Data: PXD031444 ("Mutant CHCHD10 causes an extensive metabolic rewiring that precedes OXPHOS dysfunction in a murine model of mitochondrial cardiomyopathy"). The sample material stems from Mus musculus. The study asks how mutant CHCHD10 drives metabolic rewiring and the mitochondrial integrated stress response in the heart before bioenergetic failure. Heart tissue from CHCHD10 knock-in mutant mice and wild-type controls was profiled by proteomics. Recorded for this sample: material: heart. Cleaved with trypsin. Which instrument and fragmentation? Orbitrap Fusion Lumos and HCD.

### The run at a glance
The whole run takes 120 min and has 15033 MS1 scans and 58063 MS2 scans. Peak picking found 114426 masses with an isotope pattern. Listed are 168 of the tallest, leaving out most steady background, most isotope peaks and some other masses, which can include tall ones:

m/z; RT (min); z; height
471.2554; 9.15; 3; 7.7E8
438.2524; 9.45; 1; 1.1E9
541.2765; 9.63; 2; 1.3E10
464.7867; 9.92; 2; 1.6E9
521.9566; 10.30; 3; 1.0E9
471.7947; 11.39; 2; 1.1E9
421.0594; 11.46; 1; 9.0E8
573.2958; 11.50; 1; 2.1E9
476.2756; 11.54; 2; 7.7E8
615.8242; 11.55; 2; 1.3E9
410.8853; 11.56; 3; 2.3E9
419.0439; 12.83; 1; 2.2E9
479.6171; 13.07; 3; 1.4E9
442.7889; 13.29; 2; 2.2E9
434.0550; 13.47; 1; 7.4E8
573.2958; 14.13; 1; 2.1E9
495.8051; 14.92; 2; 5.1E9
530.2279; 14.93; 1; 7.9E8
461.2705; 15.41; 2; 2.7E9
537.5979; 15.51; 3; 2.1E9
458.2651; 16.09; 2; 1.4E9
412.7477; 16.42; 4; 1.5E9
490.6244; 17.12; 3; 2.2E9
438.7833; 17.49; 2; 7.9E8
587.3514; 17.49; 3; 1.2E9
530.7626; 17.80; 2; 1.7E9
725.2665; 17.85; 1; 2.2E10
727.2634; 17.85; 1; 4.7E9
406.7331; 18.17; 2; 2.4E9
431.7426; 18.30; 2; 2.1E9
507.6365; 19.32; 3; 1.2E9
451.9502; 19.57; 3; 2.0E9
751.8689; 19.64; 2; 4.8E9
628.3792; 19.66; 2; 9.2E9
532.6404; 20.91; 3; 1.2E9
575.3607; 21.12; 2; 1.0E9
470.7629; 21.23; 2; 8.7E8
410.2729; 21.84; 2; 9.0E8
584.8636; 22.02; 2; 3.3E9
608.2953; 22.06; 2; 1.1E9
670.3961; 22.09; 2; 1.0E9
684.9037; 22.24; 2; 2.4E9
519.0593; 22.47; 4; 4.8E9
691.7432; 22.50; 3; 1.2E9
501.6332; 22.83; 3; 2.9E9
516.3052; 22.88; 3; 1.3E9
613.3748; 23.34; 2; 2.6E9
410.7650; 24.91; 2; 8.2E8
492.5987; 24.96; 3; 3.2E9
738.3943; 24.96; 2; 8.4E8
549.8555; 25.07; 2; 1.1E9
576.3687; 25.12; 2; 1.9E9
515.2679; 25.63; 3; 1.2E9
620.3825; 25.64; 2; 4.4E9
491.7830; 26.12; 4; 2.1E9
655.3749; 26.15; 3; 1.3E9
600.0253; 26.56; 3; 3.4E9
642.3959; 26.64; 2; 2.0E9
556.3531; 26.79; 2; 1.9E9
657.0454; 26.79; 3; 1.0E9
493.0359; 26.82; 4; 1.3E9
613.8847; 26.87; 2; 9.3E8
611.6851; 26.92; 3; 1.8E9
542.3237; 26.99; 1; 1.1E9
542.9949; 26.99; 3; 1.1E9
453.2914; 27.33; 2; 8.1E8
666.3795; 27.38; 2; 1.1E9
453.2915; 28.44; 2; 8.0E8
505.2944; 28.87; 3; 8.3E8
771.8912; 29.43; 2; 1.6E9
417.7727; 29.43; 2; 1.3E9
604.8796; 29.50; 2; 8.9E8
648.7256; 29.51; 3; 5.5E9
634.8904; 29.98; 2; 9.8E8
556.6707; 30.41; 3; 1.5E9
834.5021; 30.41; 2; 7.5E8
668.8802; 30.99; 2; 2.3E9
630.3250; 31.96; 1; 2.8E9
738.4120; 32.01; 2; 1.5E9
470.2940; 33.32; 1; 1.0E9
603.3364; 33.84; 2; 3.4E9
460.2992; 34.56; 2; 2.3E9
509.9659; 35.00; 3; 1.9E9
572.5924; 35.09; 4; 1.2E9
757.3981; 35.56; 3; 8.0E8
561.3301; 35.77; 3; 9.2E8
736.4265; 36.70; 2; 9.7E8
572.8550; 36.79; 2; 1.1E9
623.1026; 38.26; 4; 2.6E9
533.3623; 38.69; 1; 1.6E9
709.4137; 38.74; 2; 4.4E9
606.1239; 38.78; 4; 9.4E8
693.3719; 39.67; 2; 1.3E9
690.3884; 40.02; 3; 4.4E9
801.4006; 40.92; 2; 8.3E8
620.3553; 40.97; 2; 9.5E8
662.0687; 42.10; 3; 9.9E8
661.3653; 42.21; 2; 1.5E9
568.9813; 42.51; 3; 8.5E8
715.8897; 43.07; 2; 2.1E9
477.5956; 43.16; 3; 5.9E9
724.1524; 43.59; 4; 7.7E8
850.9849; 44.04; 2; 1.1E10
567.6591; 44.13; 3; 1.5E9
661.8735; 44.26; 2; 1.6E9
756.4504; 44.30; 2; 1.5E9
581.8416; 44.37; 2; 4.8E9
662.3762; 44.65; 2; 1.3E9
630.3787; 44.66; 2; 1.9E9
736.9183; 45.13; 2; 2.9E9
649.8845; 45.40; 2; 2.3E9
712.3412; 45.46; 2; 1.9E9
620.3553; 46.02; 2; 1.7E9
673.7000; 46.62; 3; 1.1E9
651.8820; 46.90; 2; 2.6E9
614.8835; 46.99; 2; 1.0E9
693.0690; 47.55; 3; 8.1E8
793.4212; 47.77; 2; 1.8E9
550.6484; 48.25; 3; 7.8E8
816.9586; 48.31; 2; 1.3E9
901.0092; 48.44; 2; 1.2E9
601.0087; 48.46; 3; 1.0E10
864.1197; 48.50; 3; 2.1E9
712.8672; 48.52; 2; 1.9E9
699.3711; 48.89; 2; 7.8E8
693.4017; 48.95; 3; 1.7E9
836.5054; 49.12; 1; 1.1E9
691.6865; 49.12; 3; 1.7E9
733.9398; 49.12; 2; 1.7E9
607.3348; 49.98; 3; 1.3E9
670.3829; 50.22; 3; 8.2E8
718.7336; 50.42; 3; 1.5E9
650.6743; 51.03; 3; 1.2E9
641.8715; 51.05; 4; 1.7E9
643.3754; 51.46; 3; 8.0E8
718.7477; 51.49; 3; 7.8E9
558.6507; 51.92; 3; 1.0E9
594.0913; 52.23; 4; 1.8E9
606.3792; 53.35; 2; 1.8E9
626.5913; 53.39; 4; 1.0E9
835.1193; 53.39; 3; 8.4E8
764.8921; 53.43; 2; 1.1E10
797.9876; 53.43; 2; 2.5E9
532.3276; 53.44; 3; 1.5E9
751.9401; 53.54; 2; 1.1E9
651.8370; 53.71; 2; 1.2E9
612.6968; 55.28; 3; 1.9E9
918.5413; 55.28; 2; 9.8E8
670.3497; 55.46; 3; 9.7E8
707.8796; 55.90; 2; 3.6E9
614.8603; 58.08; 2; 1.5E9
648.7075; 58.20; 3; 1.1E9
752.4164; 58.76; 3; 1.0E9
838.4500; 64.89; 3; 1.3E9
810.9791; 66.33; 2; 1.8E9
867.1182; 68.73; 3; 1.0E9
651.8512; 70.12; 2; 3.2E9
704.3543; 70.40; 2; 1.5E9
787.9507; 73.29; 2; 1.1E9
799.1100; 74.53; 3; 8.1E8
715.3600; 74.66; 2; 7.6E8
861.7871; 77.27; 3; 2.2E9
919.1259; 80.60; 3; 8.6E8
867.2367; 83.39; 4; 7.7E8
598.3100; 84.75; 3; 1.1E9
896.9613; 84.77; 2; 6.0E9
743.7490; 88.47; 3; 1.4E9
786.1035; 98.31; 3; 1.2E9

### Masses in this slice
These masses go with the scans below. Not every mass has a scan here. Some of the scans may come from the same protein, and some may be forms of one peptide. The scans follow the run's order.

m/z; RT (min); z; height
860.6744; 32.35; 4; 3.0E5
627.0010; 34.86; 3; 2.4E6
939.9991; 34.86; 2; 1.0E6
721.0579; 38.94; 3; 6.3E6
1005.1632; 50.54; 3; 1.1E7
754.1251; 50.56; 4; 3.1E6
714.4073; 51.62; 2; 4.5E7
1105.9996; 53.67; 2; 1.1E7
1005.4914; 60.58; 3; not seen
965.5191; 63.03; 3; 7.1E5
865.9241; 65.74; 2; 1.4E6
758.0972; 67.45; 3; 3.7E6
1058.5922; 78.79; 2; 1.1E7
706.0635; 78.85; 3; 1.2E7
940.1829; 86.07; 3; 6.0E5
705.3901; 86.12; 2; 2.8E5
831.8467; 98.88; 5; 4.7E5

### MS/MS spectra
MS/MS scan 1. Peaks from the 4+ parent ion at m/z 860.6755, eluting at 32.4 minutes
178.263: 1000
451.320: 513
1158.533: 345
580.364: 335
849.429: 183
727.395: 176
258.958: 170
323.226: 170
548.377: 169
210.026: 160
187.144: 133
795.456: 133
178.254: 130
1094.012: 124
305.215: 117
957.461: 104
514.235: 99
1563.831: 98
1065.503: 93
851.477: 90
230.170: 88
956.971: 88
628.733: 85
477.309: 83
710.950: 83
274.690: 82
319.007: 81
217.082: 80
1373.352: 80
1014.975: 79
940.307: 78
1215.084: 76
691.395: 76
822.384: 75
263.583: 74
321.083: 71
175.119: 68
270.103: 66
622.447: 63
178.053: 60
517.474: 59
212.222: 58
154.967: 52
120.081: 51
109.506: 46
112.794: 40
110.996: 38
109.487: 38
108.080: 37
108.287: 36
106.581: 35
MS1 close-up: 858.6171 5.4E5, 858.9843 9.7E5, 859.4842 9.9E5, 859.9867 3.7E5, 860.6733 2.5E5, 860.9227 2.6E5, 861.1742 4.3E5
Ions assigned: 451.320 is y1 +K[+304.2071] | 580.364 is y2 +E | 795.456 is y4 +SQ | 822.384 is b5 | 727.395 is b8^2 +AQK[+304.2071] | 849.429 is b10^2 +ED | 957.461 is b12^2 +SE | 1014.975 is b13^2 +D | 1065.503 is b14^2 +T | 1094.012 is b15^2 +G | 1158.533 is b16^2 +E | 1215.084 is b17^2 +L | 691.395 is y3-NH3 | 305.215 is whole tag
Sequence: [+304.2071]-SGEN[+0.9840]EAQK[+304.2071]EDSEDTGELSESQEK[+304.2071]
Reliability: probable, 90%

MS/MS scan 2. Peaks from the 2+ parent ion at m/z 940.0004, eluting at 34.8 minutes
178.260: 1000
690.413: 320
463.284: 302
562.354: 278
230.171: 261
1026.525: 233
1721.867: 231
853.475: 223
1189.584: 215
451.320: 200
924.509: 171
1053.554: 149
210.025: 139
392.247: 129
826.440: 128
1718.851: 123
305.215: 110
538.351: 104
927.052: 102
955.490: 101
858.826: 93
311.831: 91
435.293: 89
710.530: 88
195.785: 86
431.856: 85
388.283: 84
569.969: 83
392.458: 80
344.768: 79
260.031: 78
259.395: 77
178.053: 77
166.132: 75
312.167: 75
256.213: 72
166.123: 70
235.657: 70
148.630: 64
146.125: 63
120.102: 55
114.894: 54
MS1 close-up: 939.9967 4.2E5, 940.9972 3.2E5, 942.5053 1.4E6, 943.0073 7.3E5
Ions assigned: 451.320 is y1 +K[+304.2071] | 538.351 is y2 +S | 826.440 is y4 +C[+57.0215]Q | 955.490 is y5 +E | 1026.525 is y6 +A | 1189.584 is y7 +Y | 392.247 is b1 +[+304.2071]-S | 463.284 is b2 +A | 562.354 is b3 +V | 690.413 is b4 +Q | 853.475 is b5 +Y | 924.509 is b6 +A | 1053.554 is b7 +E | 435.293 is a2 | 305.215 is whole tag
Sequence: [+304.2071]-SAVQYAEC[+57.0215]QSK[+304.2071]
Reliability: confident, 99%

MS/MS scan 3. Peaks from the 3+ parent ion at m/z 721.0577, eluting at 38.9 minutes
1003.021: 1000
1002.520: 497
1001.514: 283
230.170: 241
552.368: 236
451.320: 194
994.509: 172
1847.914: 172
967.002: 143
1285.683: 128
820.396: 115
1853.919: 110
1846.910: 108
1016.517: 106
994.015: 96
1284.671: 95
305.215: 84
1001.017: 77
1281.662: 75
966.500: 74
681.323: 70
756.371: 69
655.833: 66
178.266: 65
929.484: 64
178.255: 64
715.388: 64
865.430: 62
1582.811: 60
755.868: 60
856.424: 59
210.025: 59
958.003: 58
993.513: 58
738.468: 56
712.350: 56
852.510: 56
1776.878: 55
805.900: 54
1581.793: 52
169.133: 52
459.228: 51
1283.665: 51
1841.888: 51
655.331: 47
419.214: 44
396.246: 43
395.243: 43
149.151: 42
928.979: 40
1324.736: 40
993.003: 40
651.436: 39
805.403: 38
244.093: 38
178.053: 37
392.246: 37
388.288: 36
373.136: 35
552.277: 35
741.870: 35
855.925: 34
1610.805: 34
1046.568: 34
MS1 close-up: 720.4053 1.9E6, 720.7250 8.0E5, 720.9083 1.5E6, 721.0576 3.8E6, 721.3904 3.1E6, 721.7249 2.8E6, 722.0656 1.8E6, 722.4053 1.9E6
Ions assigned: 451.320 is y1 +K[+304.2071] | 552.368 is y2 +T | 651.436 is y3 +V | 738.468 is y4 +S | 852.510 is y5 +N | 1324.736 is y9 | 392.246 is b1 +[+304.2071]-S | 552.277 is b2 +C[+57.0215] | 681.323 is b3 +E | 419.214 is b4^2 +R | 655.331 is b8^2 | 712.350 is b9^2 +N | 755.868 is b10^2 +S | 805.403 is b11^2 +V | 855.925 is b12^2 +T | 820.396 is b4-NH3 | 459.228 is b5-NH3^2 | 1016.517 is b6-NH3 | 715.388 is p-NH3^3 | 305.215 is whole tag | 655.833 is b8^2 M+1 | 756.371 is b10^2 M+1 | 805.900 is b11^2 M+1 | 856.424 is b12^2 M+1
Sequence: [+304.2071]-SC[+57.0215]ERPVFENSVTK[+304.2071]
Reliability: confident, 99%

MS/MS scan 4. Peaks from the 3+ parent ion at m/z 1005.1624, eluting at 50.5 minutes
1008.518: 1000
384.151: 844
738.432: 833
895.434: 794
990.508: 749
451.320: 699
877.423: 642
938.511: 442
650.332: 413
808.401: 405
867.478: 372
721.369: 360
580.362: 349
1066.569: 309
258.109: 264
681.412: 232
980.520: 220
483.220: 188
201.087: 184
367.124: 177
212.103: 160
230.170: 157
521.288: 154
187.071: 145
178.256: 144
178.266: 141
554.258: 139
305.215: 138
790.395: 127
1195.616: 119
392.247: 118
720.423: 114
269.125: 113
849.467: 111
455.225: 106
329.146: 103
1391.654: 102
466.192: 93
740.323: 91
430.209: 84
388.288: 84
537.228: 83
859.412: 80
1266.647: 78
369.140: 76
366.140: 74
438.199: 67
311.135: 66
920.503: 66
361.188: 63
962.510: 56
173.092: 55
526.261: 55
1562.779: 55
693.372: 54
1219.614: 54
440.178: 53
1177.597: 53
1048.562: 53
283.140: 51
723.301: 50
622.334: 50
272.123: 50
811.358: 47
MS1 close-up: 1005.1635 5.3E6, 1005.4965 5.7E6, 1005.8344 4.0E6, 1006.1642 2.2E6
Ions assigned: 451.320 is y1 +K[+304.2071] | 580.362 is y2 +E | 681.412 is y3 +T | 738.432 is y4 +G | 867.478 is y5 +E | 938.511 is y6 +A | 1066.569 is y8 +GA | 1195.616 is y9 +E | 1266.647 is y10 +A | 392.247 is b1 +[+304.2071]-S | 521.288 is b2 +E | 650.332 is b3 +E | 721.369 is b4 +A | 808.401 is b5 +S | 895.434 is b6 +S | 1008.518 is b7 +L | 1219.614 is b9 +PN | 1391.654 is b11 +GD | 720.423 is y4-H2O | 849.467 is y5-H2O | 920.503 is y6-H2O | 1048.562 is y8-H2O | 1177.597 is y9-H2O | 790.395 is b5-H2O | 877.423 is b6-H2O | 990.508 is b7-H2O | 622.334 is a3 | 693.372 is a4 | 980.520 is a7 | 173.092 is EA-CO internal | 187.071 is GE internal | 201.087 is EA internal | 212.103 is PN internal | 258.109 is AGE internal | 269.125 is PNG internal | 272.123 is GDV internal | 329.146 is AGEA internal | 384.151 is PNGD internal | 483.220 is PNGDV internal | 554.258 is PNGDVA internal | 305.215 is whole tag
Sequence: [+304.2071]-SEEASSLPNGDVAGEAEGAAEGTEK[+304.2071]
Reliability: confident, 99%

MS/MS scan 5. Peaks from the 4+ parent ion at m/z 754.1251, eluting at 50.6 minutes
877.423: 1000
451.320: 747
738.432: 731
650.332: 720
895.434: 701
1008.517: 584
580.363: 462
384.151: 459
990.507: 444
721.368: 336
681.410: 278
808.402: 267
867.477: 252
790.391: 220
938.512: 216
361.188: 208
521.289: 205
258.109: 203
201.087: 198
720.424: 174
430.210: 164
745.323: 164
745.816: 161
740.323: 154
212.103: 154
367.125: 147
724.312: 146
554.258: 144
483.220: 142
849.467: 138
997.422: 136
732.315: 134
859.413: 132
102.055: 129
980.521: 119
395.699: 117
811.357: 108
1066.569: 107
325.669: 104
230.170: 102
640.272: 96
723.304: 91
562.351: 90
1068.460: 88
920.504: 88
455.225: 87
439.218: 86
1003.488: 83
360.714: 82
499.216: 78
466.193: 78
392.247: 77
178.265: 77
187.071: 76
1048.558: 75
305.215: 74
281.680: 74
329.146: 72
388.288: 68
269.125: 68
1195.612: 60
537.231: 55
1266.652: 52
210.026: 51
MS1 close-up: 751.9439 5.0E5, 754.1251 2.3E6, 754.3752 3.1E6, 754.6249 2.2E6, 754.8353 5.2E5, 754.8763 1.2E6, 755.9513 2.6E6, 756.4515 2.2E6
Same neutral mass as scan 4, in a different charge state and at about the same time. Recurring here: that scan's y2, y3, y4, y5, y6, y8, y9 and y10.
Ions assigned: 451.320 is y1 +K[+304.2071] | 580.363 is y2 +E | 681.410 is y3 +T | 738.432 is y4 +G | 867.477 is y5 +E | 938.512 is y6 +A | 1066.569 is y8 +GA | 1195.612 is y9 +E | 1266.652 is y10 +A | 1003.488 is y18^2 | 392.247 is b1 +[+304.2071]-S | 521.289 is b2 +E | 650.332 is b3 +E | 721.368 is b4 +A | 808.402 is b5 +S | 895.434 is b6 +S | 1008.517 is b7 +L | 562.351 is y2-H2O | 281.680 is y2-H2O^2 | 720.424 is y4-H2O | 360.714 is y4-H2O^2 | 849.467 is y5-H2O | 920.504 is y6-H2O | 1048.558 is y8-H2O | 790.391 is b5-H2O | 877.423 is b6-H2O | 990.507 is b7-H2O | 980.521 is a7 | 187.071 is GE internal | 201.087 is EA internal | 212.103 is PN internal | 258.109 is AGE internal | 269.125 is PNG internal | 329.146 is AGEA internal | 384.151 is PNGD internal | 483.220 is PNGDV internal | 554.258 is PNGDVA internal | 102.055 is immonium E | 305.215 is whole tag
Sequence: [+304.2071]-SEEASSLPNGDVAGEAEGAAEGTEK[+304.2071]
Reliability: confident, 99%

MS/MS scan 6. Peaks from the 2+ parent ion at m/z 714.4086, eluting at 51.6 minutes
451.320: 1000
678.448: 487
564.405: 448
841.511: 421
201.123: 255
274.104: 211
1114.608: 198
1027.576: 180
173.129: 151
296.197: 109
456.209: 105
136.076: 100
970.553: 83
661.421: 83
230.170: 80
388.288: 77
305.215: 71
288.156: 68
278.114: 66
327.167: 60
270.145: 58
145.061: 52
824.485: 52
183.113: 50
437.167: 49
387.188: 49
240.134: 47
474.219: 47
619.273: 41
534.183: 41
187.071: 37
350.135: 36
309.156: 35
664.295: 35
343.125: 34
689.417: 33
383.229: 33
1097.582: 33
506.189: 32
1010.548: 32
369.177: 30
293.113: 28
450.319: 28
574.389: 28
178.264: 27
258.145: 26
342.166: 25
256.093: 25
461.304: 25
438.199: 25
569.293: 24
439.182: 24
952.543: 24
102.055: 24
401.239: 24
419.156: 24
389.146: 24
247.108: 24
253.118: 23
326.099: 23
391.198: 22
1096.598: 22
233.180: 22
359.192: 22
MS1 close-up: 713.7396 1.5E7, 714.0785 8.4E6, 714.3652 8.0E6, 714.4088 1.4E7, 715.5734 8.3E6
Ions assigned: 451.320 is y1 +K[+304.2071] | 564.405 is y2 +L | 678.448 is y3 +N | 841.511 is y4 +Y | 970.553 is y5 +E | 1027.576 is y6 +G | 1114.608 is y7 +S | 201.123 is b2 +LS | 401.239 is b4 +IS | 661.421 is y3-NH3 | 824.485 is y4-NH3 | 952.543 is y5-H2O | 1010.548 is y6-NH3 | 1096.598 is y7-H2O | 1097.582 is y7-NH3 | 183.113 is b2-H2O | 296.197 is b3-H2O | 383.229 is b4-H2O | 569.293 is b6-H2O | 173.129 is a2 | 145.061 is SG internal | 187.071 is GE internal | 240.134 is ISG-H2O internal | 256.093 is SGE-H2O internal | 258.145 is ISG internal | 270.145 is SIS-H2O internal | 274.104 is SGE internal | 278.114 is YN internal | 288.156 is SIS internal | 293.113 is EY internal | 350.135 is GEY internal | 387.188 is ISGE internal | 391.198 is YNL internal | 437.167 is SGEY internal | 102.055 is immonium E | 136.076 is immonium Y | 305.215 is whole tag
Sequence: LSISGEYNLK[+304.2071]
Reliability: confident, 99%

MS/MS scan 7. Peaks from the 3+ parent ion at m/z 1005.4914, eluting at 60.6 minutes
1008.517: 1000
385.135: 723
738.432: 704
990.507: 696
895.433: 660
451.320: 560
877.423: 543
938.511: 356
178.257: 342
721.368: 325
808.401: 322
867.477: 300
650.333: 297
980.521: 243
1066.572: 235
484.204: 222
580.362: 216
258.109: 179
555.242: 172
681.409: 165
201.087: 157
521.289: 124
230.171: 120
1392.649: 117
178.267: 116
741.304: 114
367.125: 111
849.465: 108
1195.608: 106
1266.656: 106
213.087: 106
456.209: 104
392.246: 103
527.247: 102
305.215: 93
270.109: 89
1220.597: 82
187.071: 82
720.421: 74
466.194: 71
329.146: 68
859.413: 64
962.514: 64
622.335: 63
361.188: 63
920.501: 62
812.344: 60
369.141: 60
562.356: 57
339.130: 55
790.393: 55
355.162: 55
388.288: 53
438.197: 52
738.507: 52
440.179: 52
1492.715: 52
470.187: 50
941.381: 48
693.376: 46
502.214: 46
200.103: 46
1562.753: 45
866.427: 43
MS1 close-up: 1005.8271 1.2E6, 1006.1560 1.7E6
Compared with scan 5, this peptide measures about 0.98 Da heavier. Recurring here: that scan's y2, y3, y4, y5, y6, y8, y9 and y10.
Ions assigned: 451.320 is y1 +K[+304.2071] | 580.362 is y2 +E | 681.409 is y3 +T | 738.432 is y4 +G | 867.477 is y5 +E | 938.511 is y6 +A | 1066.572 is y8 +GA | 1195.608 is y9 +E | 1266.656 is y10 +A | 392.246 is b1 +[+304.2071]-S | 521.289 is b2 +E | 650.333 is b3 +E | 721.368 is b4 +A | 808.401 is b5 +S | 895.433 is b6 +S | 1008.517 is b7 +L | 1220.597 is b9 +PN[+0.9840] | 1392.649 is b11 +GD | 1562.753 is b13 +VA | 562.356 is y2-H2O | 720.421 is y4-H2O | 849.465 is y5-H2O | 920.501 is y6-H2O | 790.393 is b5-H2O | 877.423 is b6-H2O | 990.507 is b7-H2O | 622.335 is a3 | 693.376 is a4 | 980.521 is a7 | 187.071 is GE internal | 200.103 is GAA internal | 201.087 is EA internal | 213.087 is PN[+0.9840] internal | 258.109 is AGE internal | 270.109 is PN[+0.9840]G internal | 329.146 is AGEA internal | 385.135 is PN[+0.9840]GD internal | 484.204 is PN[+0.9840]GDV internal | 555.242 is PN[+0.9840]GDVA internal | 305.215 is whole tag
Sequence: [+304.2071]-SEEASSLPN[+0.9840]GDVAGEAEGAAEGTEK[+304.2071]
Reliability: probable, 95%

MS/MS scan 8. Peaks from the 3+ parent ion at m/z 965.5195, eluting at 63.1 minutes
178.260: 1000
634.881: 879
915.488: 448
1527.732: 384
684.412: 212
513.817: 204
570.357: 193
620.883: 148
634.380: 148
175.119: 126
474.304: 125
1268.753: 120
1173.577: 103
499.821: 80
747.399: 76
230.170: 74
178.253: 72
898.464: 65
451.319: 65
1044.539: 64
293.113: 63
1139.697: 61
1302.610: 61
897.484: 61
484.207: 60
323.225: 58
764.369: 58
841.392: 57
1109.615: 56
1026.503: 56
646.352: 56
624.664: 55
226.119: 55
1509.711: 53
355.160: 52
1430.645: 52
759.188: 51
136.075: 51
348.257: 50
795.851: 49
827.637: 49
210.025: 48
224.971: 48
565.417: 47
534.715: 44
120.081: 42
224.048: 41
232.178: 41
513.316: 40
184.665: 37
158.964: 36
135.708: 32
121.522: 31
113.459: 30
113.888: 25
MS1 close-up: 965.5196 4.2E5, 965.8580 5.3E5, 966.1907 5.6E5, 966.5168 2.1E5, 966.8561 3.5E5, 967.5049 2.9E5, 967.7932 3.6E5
Ions assigned: 175.119 is y1 +R | 474.304 is y4 +LVS | 646.352 is y6 +GD | 747.399 is y7 +T | 915.488 is y9 +PA | 1044.539 is y10 +E | 1173.577 is y11 +E | 1302.610 is y12 +E | 1527.732 is y15 +PGA | 764.369 is y15^2 | 513.817 is b4^2 | 570.357 is b5^2 +L | 1268.753 is b6 +E | 634.881 is b6^2 | 684.412 is b7^2 +V | 897.484 is y9-H2O | 898.464 is y9-NH3 | 1509.711 is y15-H2O | 226.119 is PGA internal | 355.160 is PGAE internal | 484.207 is PGAEE internal
Sequence: [+304.2071]-K[+304.2071]ASMLEVPGAEEEPATGDLVSR
Reliability: confident, 99%

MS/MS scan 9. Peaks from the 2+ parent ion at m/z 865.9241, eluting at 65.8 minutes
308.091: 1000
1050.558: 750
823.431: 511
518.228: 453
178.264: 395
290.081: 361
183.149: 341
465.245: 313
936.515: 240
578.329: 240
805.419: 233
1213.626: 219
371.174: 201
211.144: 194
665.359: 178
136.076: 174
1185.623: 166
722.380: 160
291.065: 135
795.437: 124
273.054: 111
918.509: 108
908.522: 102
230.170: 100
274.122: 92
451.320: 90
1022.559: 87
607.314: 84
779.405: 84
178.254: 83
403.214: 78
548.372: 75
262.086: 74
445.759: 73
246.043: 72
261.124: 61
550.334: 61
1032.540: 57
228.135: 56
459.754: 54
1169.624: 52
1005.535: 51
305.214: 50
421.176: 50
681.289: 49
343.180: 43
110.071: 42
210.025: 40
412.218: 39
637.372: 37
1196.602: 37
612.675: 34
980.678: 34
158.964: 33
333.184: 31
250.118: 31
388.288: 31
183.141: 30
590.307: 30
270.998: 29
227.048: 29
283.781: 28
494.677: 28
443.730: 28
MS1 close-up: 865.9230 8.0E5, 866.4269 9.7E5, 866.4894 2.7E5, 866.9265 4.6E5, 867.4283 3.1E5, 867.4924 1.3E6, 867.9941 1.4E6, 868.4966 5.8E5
Ions assigned: 308.091 is y2 +C[+57.0215]E | 421.176 is y3 +I | 518.228 is y4 +P | 681.289 is y5 +Y | 465.245 is b1 +[+304.2071]-C[+57.0215] | 578.329 is b2 +I | 665.359 is b3 +S | 722.380 is b4 +G | 823.431 is b5 +T | 936.515 is b6 +I | 1050.558 is b7 +N | 1213.626 is b8 +Y | 290.081 is y2-H2O | 805.419 is b5-H2O | 918.509 is b6-H2O | 1032.540 is b7-H2O | 1196.602 is b8-NH3 | 550.334 is a2 | 637.372 is a3 | 795.437 is a5 | 908.522 is a6 | 1022.559 is a7 | 1185.623 is a8 | 183.149 is PI-CO internal | 211.144 is PI internal | 228.135 is IN internal | 261.124 is YP internal | 274.122 is IC[+57.0215] internal | 371.174 is PIC[+57.0215] internal | 136.076 is immonium Y | 305.214 is whole tag
Sequence: [+304.2071]-C[+57.0215]ISGTINYPIC[+57.0215]E
Reliability: confident, 99%

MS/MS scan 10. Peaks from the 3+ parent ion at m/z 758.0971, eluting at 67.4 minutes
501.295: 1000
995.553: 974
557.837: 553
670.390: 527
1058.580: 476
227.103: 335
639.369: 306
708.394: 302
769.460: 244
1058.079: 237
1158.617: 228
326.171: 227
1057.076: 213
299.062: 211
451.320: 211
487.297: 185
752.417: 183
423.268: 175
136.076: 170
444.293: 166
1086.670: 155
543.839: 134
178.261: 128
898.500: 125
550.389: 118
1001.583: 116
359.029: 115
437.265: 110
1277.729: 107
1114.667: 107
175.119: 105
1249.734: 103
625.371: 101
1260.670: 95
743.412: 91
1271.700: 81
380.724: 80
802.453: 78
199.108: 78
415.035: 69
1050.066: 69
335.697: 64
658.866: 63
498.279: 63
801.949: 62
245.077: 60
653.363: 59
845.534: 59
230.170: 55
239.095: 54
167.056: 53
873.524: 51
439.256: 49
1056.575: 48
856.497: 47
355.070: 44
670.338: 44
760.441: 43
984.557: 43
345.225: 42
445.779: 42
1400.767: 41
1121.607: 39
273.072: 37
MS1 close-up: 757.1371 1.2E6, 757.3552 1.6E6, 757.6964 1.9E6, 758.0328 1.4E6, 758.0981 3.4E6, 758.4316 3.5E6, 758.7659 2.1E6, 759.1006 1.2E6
Ions assigned: 175.119 is y1 +R | 345.225 is y3 +LG | 444.293 is y4 +V | 670.390 is y6 +PE | 335.697 is y6^2 | 769.460 is y7 +V | 898.500 is y8 +E | 995.553 is y9 +P | 498.279 is y9^2 | 1158.617 is y10 +Y | 1271.700 is y11 +L | 760.441 is b4 | 380.724 is b4^2 | 873.524 is b5 +I | 437.265 is b5^2 | 1001.583 is b6 +Q | 501.295 is b6^2 | 1114.667 is b7 +L | 557.837 is b7^2 | 1277.729 is b8 +Y | 639.369 is b8^2 | 752.417 is b10^2 +PE | 801.949 is b11^2 +V | 653.363 is y6-NH3 | 743.412 is b4-NH3 | 856.497 is b5-NH3 | 984.557 is b6-NH3 | 845.534 is a5 | 1086.670 is a7 | 1249.734 is a8 | 199.108 is PE-CO internal | 227.103 is PE internal | 326.171 is PEV internal | 439.256 is PEVL internal | 136.076 is immonium Y | 802.453 is b11^2 M+1
Sequence: [+304.2071]-RGQNIQLYPEVPEVLGR
Reliability: confident, 99%

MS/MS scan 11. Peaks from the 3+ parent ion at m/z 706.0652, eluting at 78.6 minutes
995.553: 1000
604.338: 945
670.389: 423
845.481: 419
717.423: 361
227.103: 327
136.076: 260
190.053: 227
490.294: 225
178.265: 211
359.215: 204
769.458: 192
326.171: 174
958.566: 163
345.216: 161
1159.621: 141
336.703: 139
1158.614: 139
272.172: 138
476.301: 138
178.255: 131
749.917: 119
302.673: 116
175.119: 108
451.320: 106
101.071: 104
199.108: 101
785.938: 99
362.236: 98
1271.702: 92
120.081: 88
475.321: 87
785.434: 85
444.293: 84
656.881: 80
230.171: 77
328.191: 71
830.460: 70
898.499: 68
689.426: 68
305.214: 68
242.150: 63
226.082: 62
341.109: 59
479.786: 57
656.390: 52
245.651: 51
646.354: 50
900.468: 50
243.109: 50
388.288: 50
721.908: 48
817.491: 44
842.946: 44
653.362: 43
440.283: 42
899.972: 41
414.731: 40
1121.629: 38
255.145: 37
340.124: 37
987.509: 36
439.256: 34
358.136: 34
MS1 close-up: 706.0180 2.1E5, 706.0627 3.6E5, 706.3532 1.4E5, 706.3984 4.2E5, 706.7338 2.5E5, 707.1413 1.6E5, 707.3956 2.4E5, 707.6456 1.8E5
Against scan 10, the neutral mass is about 156.10 Da lighter. The peaks in common include that scan's y1, y4, y6, y7, y8, y9, y10 and y11. Moved by the same mass: that scan's b4 to 604.338 (b3 here), b5 to 717.423 (b4 here), b6 to 845.481 (b5 here), b7 to 958.566 (b6 here), b8 to 1121.629 (b7 here).
Ions assigned: 175.119 is y1 +R | 444.293 is y4 +VLG | 670.389 is y6 +PE | 769.458 is y7 +V | 898.499 is y8 +E | 995.553 is y9 +P | 1158.614 is y10 +Y | 1271.702 is y11 +L | 362.236 is b1 +[+304.2071]-G | 490.294 is b2 +Q | 604.338 is b3 +N | 717.423 is b4 +I | 845.481 is b5 +Q | 958.566 is b6 +L | 1121.629 is b7 +Y | 653.362 is y6-NH3 | 689.426 is a4 | 817.491 is a5 | 199.108 is PE-CO internal | 227.103 is PE internal | 242.150 is IQ internal | 243.109 is QN internal | 326.171 is PEV internal | 439.256 is PEVL internal | 101.071 is immonium Q | 136.076 is immonium Y | 305.214 is whole tag | 1159.621 is y10 M+1
Sequence: [+304.2071]-GQNIQLYPEVPEVLGR
Reliability: confident, 99%

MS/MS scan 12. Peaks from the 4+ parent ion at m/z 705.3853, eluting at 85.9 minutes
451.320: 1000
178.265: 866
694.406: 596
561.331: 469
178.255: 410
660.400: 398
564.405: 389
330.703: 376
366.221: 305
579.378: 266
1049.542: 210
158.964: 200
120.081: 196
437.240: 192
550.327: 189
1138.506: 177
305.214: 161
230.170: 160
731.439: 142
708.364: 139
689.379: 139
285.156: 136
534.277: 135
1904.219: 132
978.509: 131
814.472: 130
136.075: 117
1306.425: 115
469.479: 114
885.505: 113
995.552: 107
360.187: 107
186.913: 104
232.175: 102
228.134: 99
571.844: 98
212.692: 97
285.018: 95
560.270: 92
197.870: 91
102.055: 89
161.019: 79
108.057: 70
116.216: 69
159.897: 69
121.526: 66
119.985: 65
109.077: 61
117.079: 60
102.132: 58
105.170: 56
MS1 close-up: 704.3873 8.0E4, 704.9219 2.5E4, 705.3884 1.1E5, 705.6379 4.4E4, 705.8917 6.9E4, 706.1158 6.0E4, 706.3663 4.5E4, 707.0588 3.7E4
Ions assigned: 451.320 is y1 +K[+304.2071] | 579.378 is y3 +GA | 694.406 is y4 +N[+0.9840] | 561.331 is b3 +[+304.2071]-AGQ | 660.400 is b4 +V | 731.439 is b5 +A | 978.509 is b7 +SC[+57.0215] | 1049.542 is b8 +A | 285.156 is GQV internal | 437.240 is PPEI internal | 102.055 is immonium E | 305.214 is whole tag
Sequence: [+304.2071]-AGQVASC[+57.0215]AQPPEIPNGEIN[+0.9840]GAK[+304.2071] at M+1
Reliability: probable, 85%

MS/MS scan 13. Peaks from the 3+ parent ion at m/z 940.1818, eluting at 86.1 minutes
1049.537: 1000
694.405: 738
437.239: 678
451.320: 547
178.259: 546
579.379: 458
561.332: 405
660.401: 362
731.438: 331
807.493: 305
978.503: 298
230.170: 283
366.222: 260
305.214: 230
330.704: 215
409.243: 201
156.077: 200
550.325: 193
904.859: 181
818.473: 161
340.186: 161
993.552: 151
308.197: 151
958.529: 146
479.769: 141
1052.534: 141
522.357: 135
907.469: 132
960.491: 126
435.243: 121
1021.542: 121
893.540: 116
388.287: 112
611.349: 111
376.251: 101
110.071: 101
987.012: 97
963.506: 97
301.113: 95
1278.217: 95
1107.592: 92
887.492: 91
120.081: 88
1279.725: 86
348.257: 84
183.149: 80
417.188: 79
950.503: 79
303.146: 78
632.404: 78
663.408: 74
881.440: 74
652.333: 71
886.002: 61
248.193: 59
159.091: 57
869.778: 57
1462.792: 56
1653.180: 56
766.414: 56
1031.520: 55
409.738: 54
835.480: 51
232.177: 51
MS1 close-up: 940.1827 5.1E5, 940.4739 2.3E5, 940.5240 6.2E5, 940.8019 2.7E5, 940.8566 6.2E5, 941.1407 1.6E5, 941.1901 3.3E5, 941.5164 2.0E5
Ions assigned: 451.320 is y1 +K[+304.2071] | 522.357 is y2 +A | 579.379 is y3 +G | 694.405 is y4 +N[+0.9840] | 807.493 is y5 +I | 993.552 is y7 +GE | 1107.592 is y8 +N | 376.251 is b1 +[+304.2071]-A | 561.332 is b3 +GQ | 660.401 is b4 +V | 731.438 is b5 +A | 818.473 is b6 +S | 978.503 is b7 +C[+57.0215] | 1049.537 is b8 +A | 960.491 is b7-H2O | 1031.520 is b8-H2O | 348.257 is a1 | 632.404 is a4 | 950.503 is a7 | 1021.542 is a8 | 301.113 is NGE internal | 340.186 is PEI internal | 437.239 is PPEI internal | 305.214 is whole tag
Sequence: [+304.2071]-AGQVASC[+57.0215]AQPPEIPNGEIN[+0.9840]GAK[+304.2071] at M+1
Reliability: probable, 90%

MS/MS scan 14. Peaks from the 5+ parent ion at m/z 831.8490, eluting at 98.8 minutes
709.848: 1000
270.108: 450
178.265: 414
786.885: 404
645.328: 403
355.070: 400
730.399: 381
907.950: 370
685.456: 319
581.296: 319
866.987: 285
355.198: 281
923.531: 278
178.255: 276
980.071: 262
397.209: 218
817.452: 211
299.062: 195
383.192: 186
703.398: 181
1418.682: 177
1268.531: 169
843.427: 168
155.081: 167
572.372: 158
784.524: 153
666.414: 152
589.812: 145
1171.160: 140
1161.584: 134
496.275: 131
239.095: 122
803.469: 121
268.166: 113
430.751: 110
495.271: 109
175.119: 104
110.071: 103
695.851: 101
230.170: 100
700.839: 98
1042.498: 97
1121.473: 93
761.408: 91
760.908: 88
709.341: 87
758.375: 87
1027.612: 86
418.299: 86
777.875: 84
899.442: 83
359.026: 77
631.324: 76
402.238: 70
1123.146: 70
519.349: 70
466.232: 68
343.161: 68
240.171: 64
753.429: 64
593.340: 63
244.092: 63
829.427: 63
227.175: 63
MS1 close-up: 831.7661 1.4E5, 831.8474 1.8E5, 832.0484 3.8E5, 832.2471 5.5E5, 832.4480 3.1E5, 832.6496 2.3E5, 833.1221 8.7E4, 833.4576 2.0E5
Ions assigned: 175.119 is y1 +R | 593.340 is y5 | 730.399 is y6 +H | 703.398 is y9^2 +QK[+304.2071]D | 760.908 is y10^2 +D | 817.452 is y11^2 +L | 866.987 is y12^2 +V | 923.531 is y13^2 +I | 980.071 is y14^2 +I | 1171.160 is y18^2 | 418.299 is b1 +[+304.2071]-I | 519.349 is b2 +T | 666.414 is b3 +F | 803.469 is b4 +H | 402.238 is b4^2 | 430.751 is b5^2 +G | 495.271 is b6^2 +E | 1161.584 is b8 +GD | 581.296 is b8^2 | 645.328 is b9^2 +Q | 1418.682 is b10 +E | 709.848 is b10^2 | 758.375 is b11^2 +P | 786.885 is b12^2 +G | 843.427 is b13^2 +L | 907.950 is b14^2 +E | 1042.498 is b17^2 +PGD | 1027.612 is y15-H2O^2 | 700.839 is b10-H2O^2 | 777.875 is b12-H2O^2 | 899.442 is b14-NH3^2 | 155.081 is PG internal | 227.175 is II internal | 244.092 is DQ internal | 268.166 is PGL internal | 270.108 is PGD internal | 383.192 is PGDI internal | 397.209 is EPGL internal | 496.275 is PGDII internal | 110.071 is immonium H | 761.408 is y10^2 M+1
Sequence: [+304.2071]-ITFHGEGDQEPGLEPGDIIIVLDQK[+304.2071]DHAVFTR
Reliability: confident, 99%
Apparently also in the isolation window: [+304.2071]-GPLLVQDVVFTDEMAHFDR (3+), giving 572.372 is b3 | 685.456 is b4 | 784.524 is b5 | 1121.473 is y9 | 1268.531 is y10

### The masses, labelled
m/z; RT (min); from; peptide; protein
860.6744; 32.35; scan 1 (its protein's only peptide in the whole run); [+304.2071]-SGEN[+0.9840]EAQK[+304.2071]EDSEDTGELSESQEK[+304.2071]; Sh3bgr (rests on one peptide)
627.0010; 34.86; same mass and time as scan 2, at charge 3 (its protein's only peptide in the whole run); [+304.2071]-SAVQYAEC[+57.0215]QSK[+304.2071]; Manba (rests on one peptide)
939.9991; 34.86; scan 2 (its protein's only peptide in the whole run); [+304.2071]-SAVQYAEC[+57.0215]QSK[+304.2071]; Manba (rests on one peptide)
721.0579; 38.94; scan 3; [+304.2071]-SC[+57.0215]ERPVFENSVTK[+304.2071]; Cfhr4
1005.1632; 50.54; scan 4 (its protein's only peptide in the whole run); [+304.2071]-SEEASSLPNGDVAGEAEGAAEGTEK[+304.2071]; Sh3bgr (rests on one peptide)
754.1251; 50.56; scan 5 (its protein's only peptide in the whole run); [+304.2071]-SEEASSLPNGDVAGEAEGAAEGTEK[+304.2071]; Sh3bgr (rests on one peptide)
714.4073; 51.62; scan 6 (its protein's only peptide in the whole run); LSISGEYNLK[+304.2071]; Serpina1a (or a close relative) (rests on one peptide)
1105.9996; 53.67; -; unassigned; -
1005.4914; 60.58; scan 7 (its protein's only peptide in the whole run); [+304.2071]-SEEASSLPN[+0.9840]GDVAGEAEGAAEGTEK[+304.2071]; Sh3bgr (rests on one peptide)
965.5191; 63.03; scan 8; [+304.2071]-K[+304.2071]ASMLEVPGAEEEPATGDLVSR; Alpk3
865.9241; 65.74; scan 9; [+304.2071]-C[+57.0215]ISGTINYPIC[+57.0215]E; Cfhr4
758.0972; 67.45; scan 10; [+304.2071]-RGQNIQLYPEVPEVLGR; Mdp1
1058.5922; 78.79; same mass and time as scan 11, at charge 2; [+304.2071]-GQNIQLYPEVPEVLGR; Mdp1
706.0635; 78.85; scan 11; [+304.2071]-GQNIQLYPEVPEVLGR; Mdp1
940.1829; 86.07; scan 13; [+304.2071]-AGQVASC[+57.0215]AQPPEIPNGEIN[+0.9840]GAK[+304.2071] at M+1; Cfhr4
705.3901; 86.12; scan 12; [+304.2071]-AGQVASC[+57.0215]AQPPEIPNGEIN[+0.9840]GAK[+304.2071] at M+1; Cfhr4
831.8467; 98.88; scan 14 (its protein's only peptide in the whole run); [+304.2071]-ITFHGEGDQEPGLEPGDIIIVLDQK[+304.2071]DHAVFTR; Dnaja1 (rests on one peptide)

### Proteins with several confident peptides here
- Scans 1, 4, 5 and 7: 2 peptides of SH3 domain-binding glutamic acid-rich protein (Sh3bgr, Q9WUZ7). These scans cover residues 108-132 and 136-158 of its 214 residues.
- Scans 3, 9, 12 and 13: 3 peptides of Complement factor H-related 4 (Cfhr4, E9Q8B5). These scans cover residues 211-223, 327-348 and 868-879 of its 879 residues.
- Scans 10 and 11: 2 peptides of Magnesium-dependent phosphatase 1 (Mdp1, Q9D967). These scans cover residues 41-57 of its 164 residues.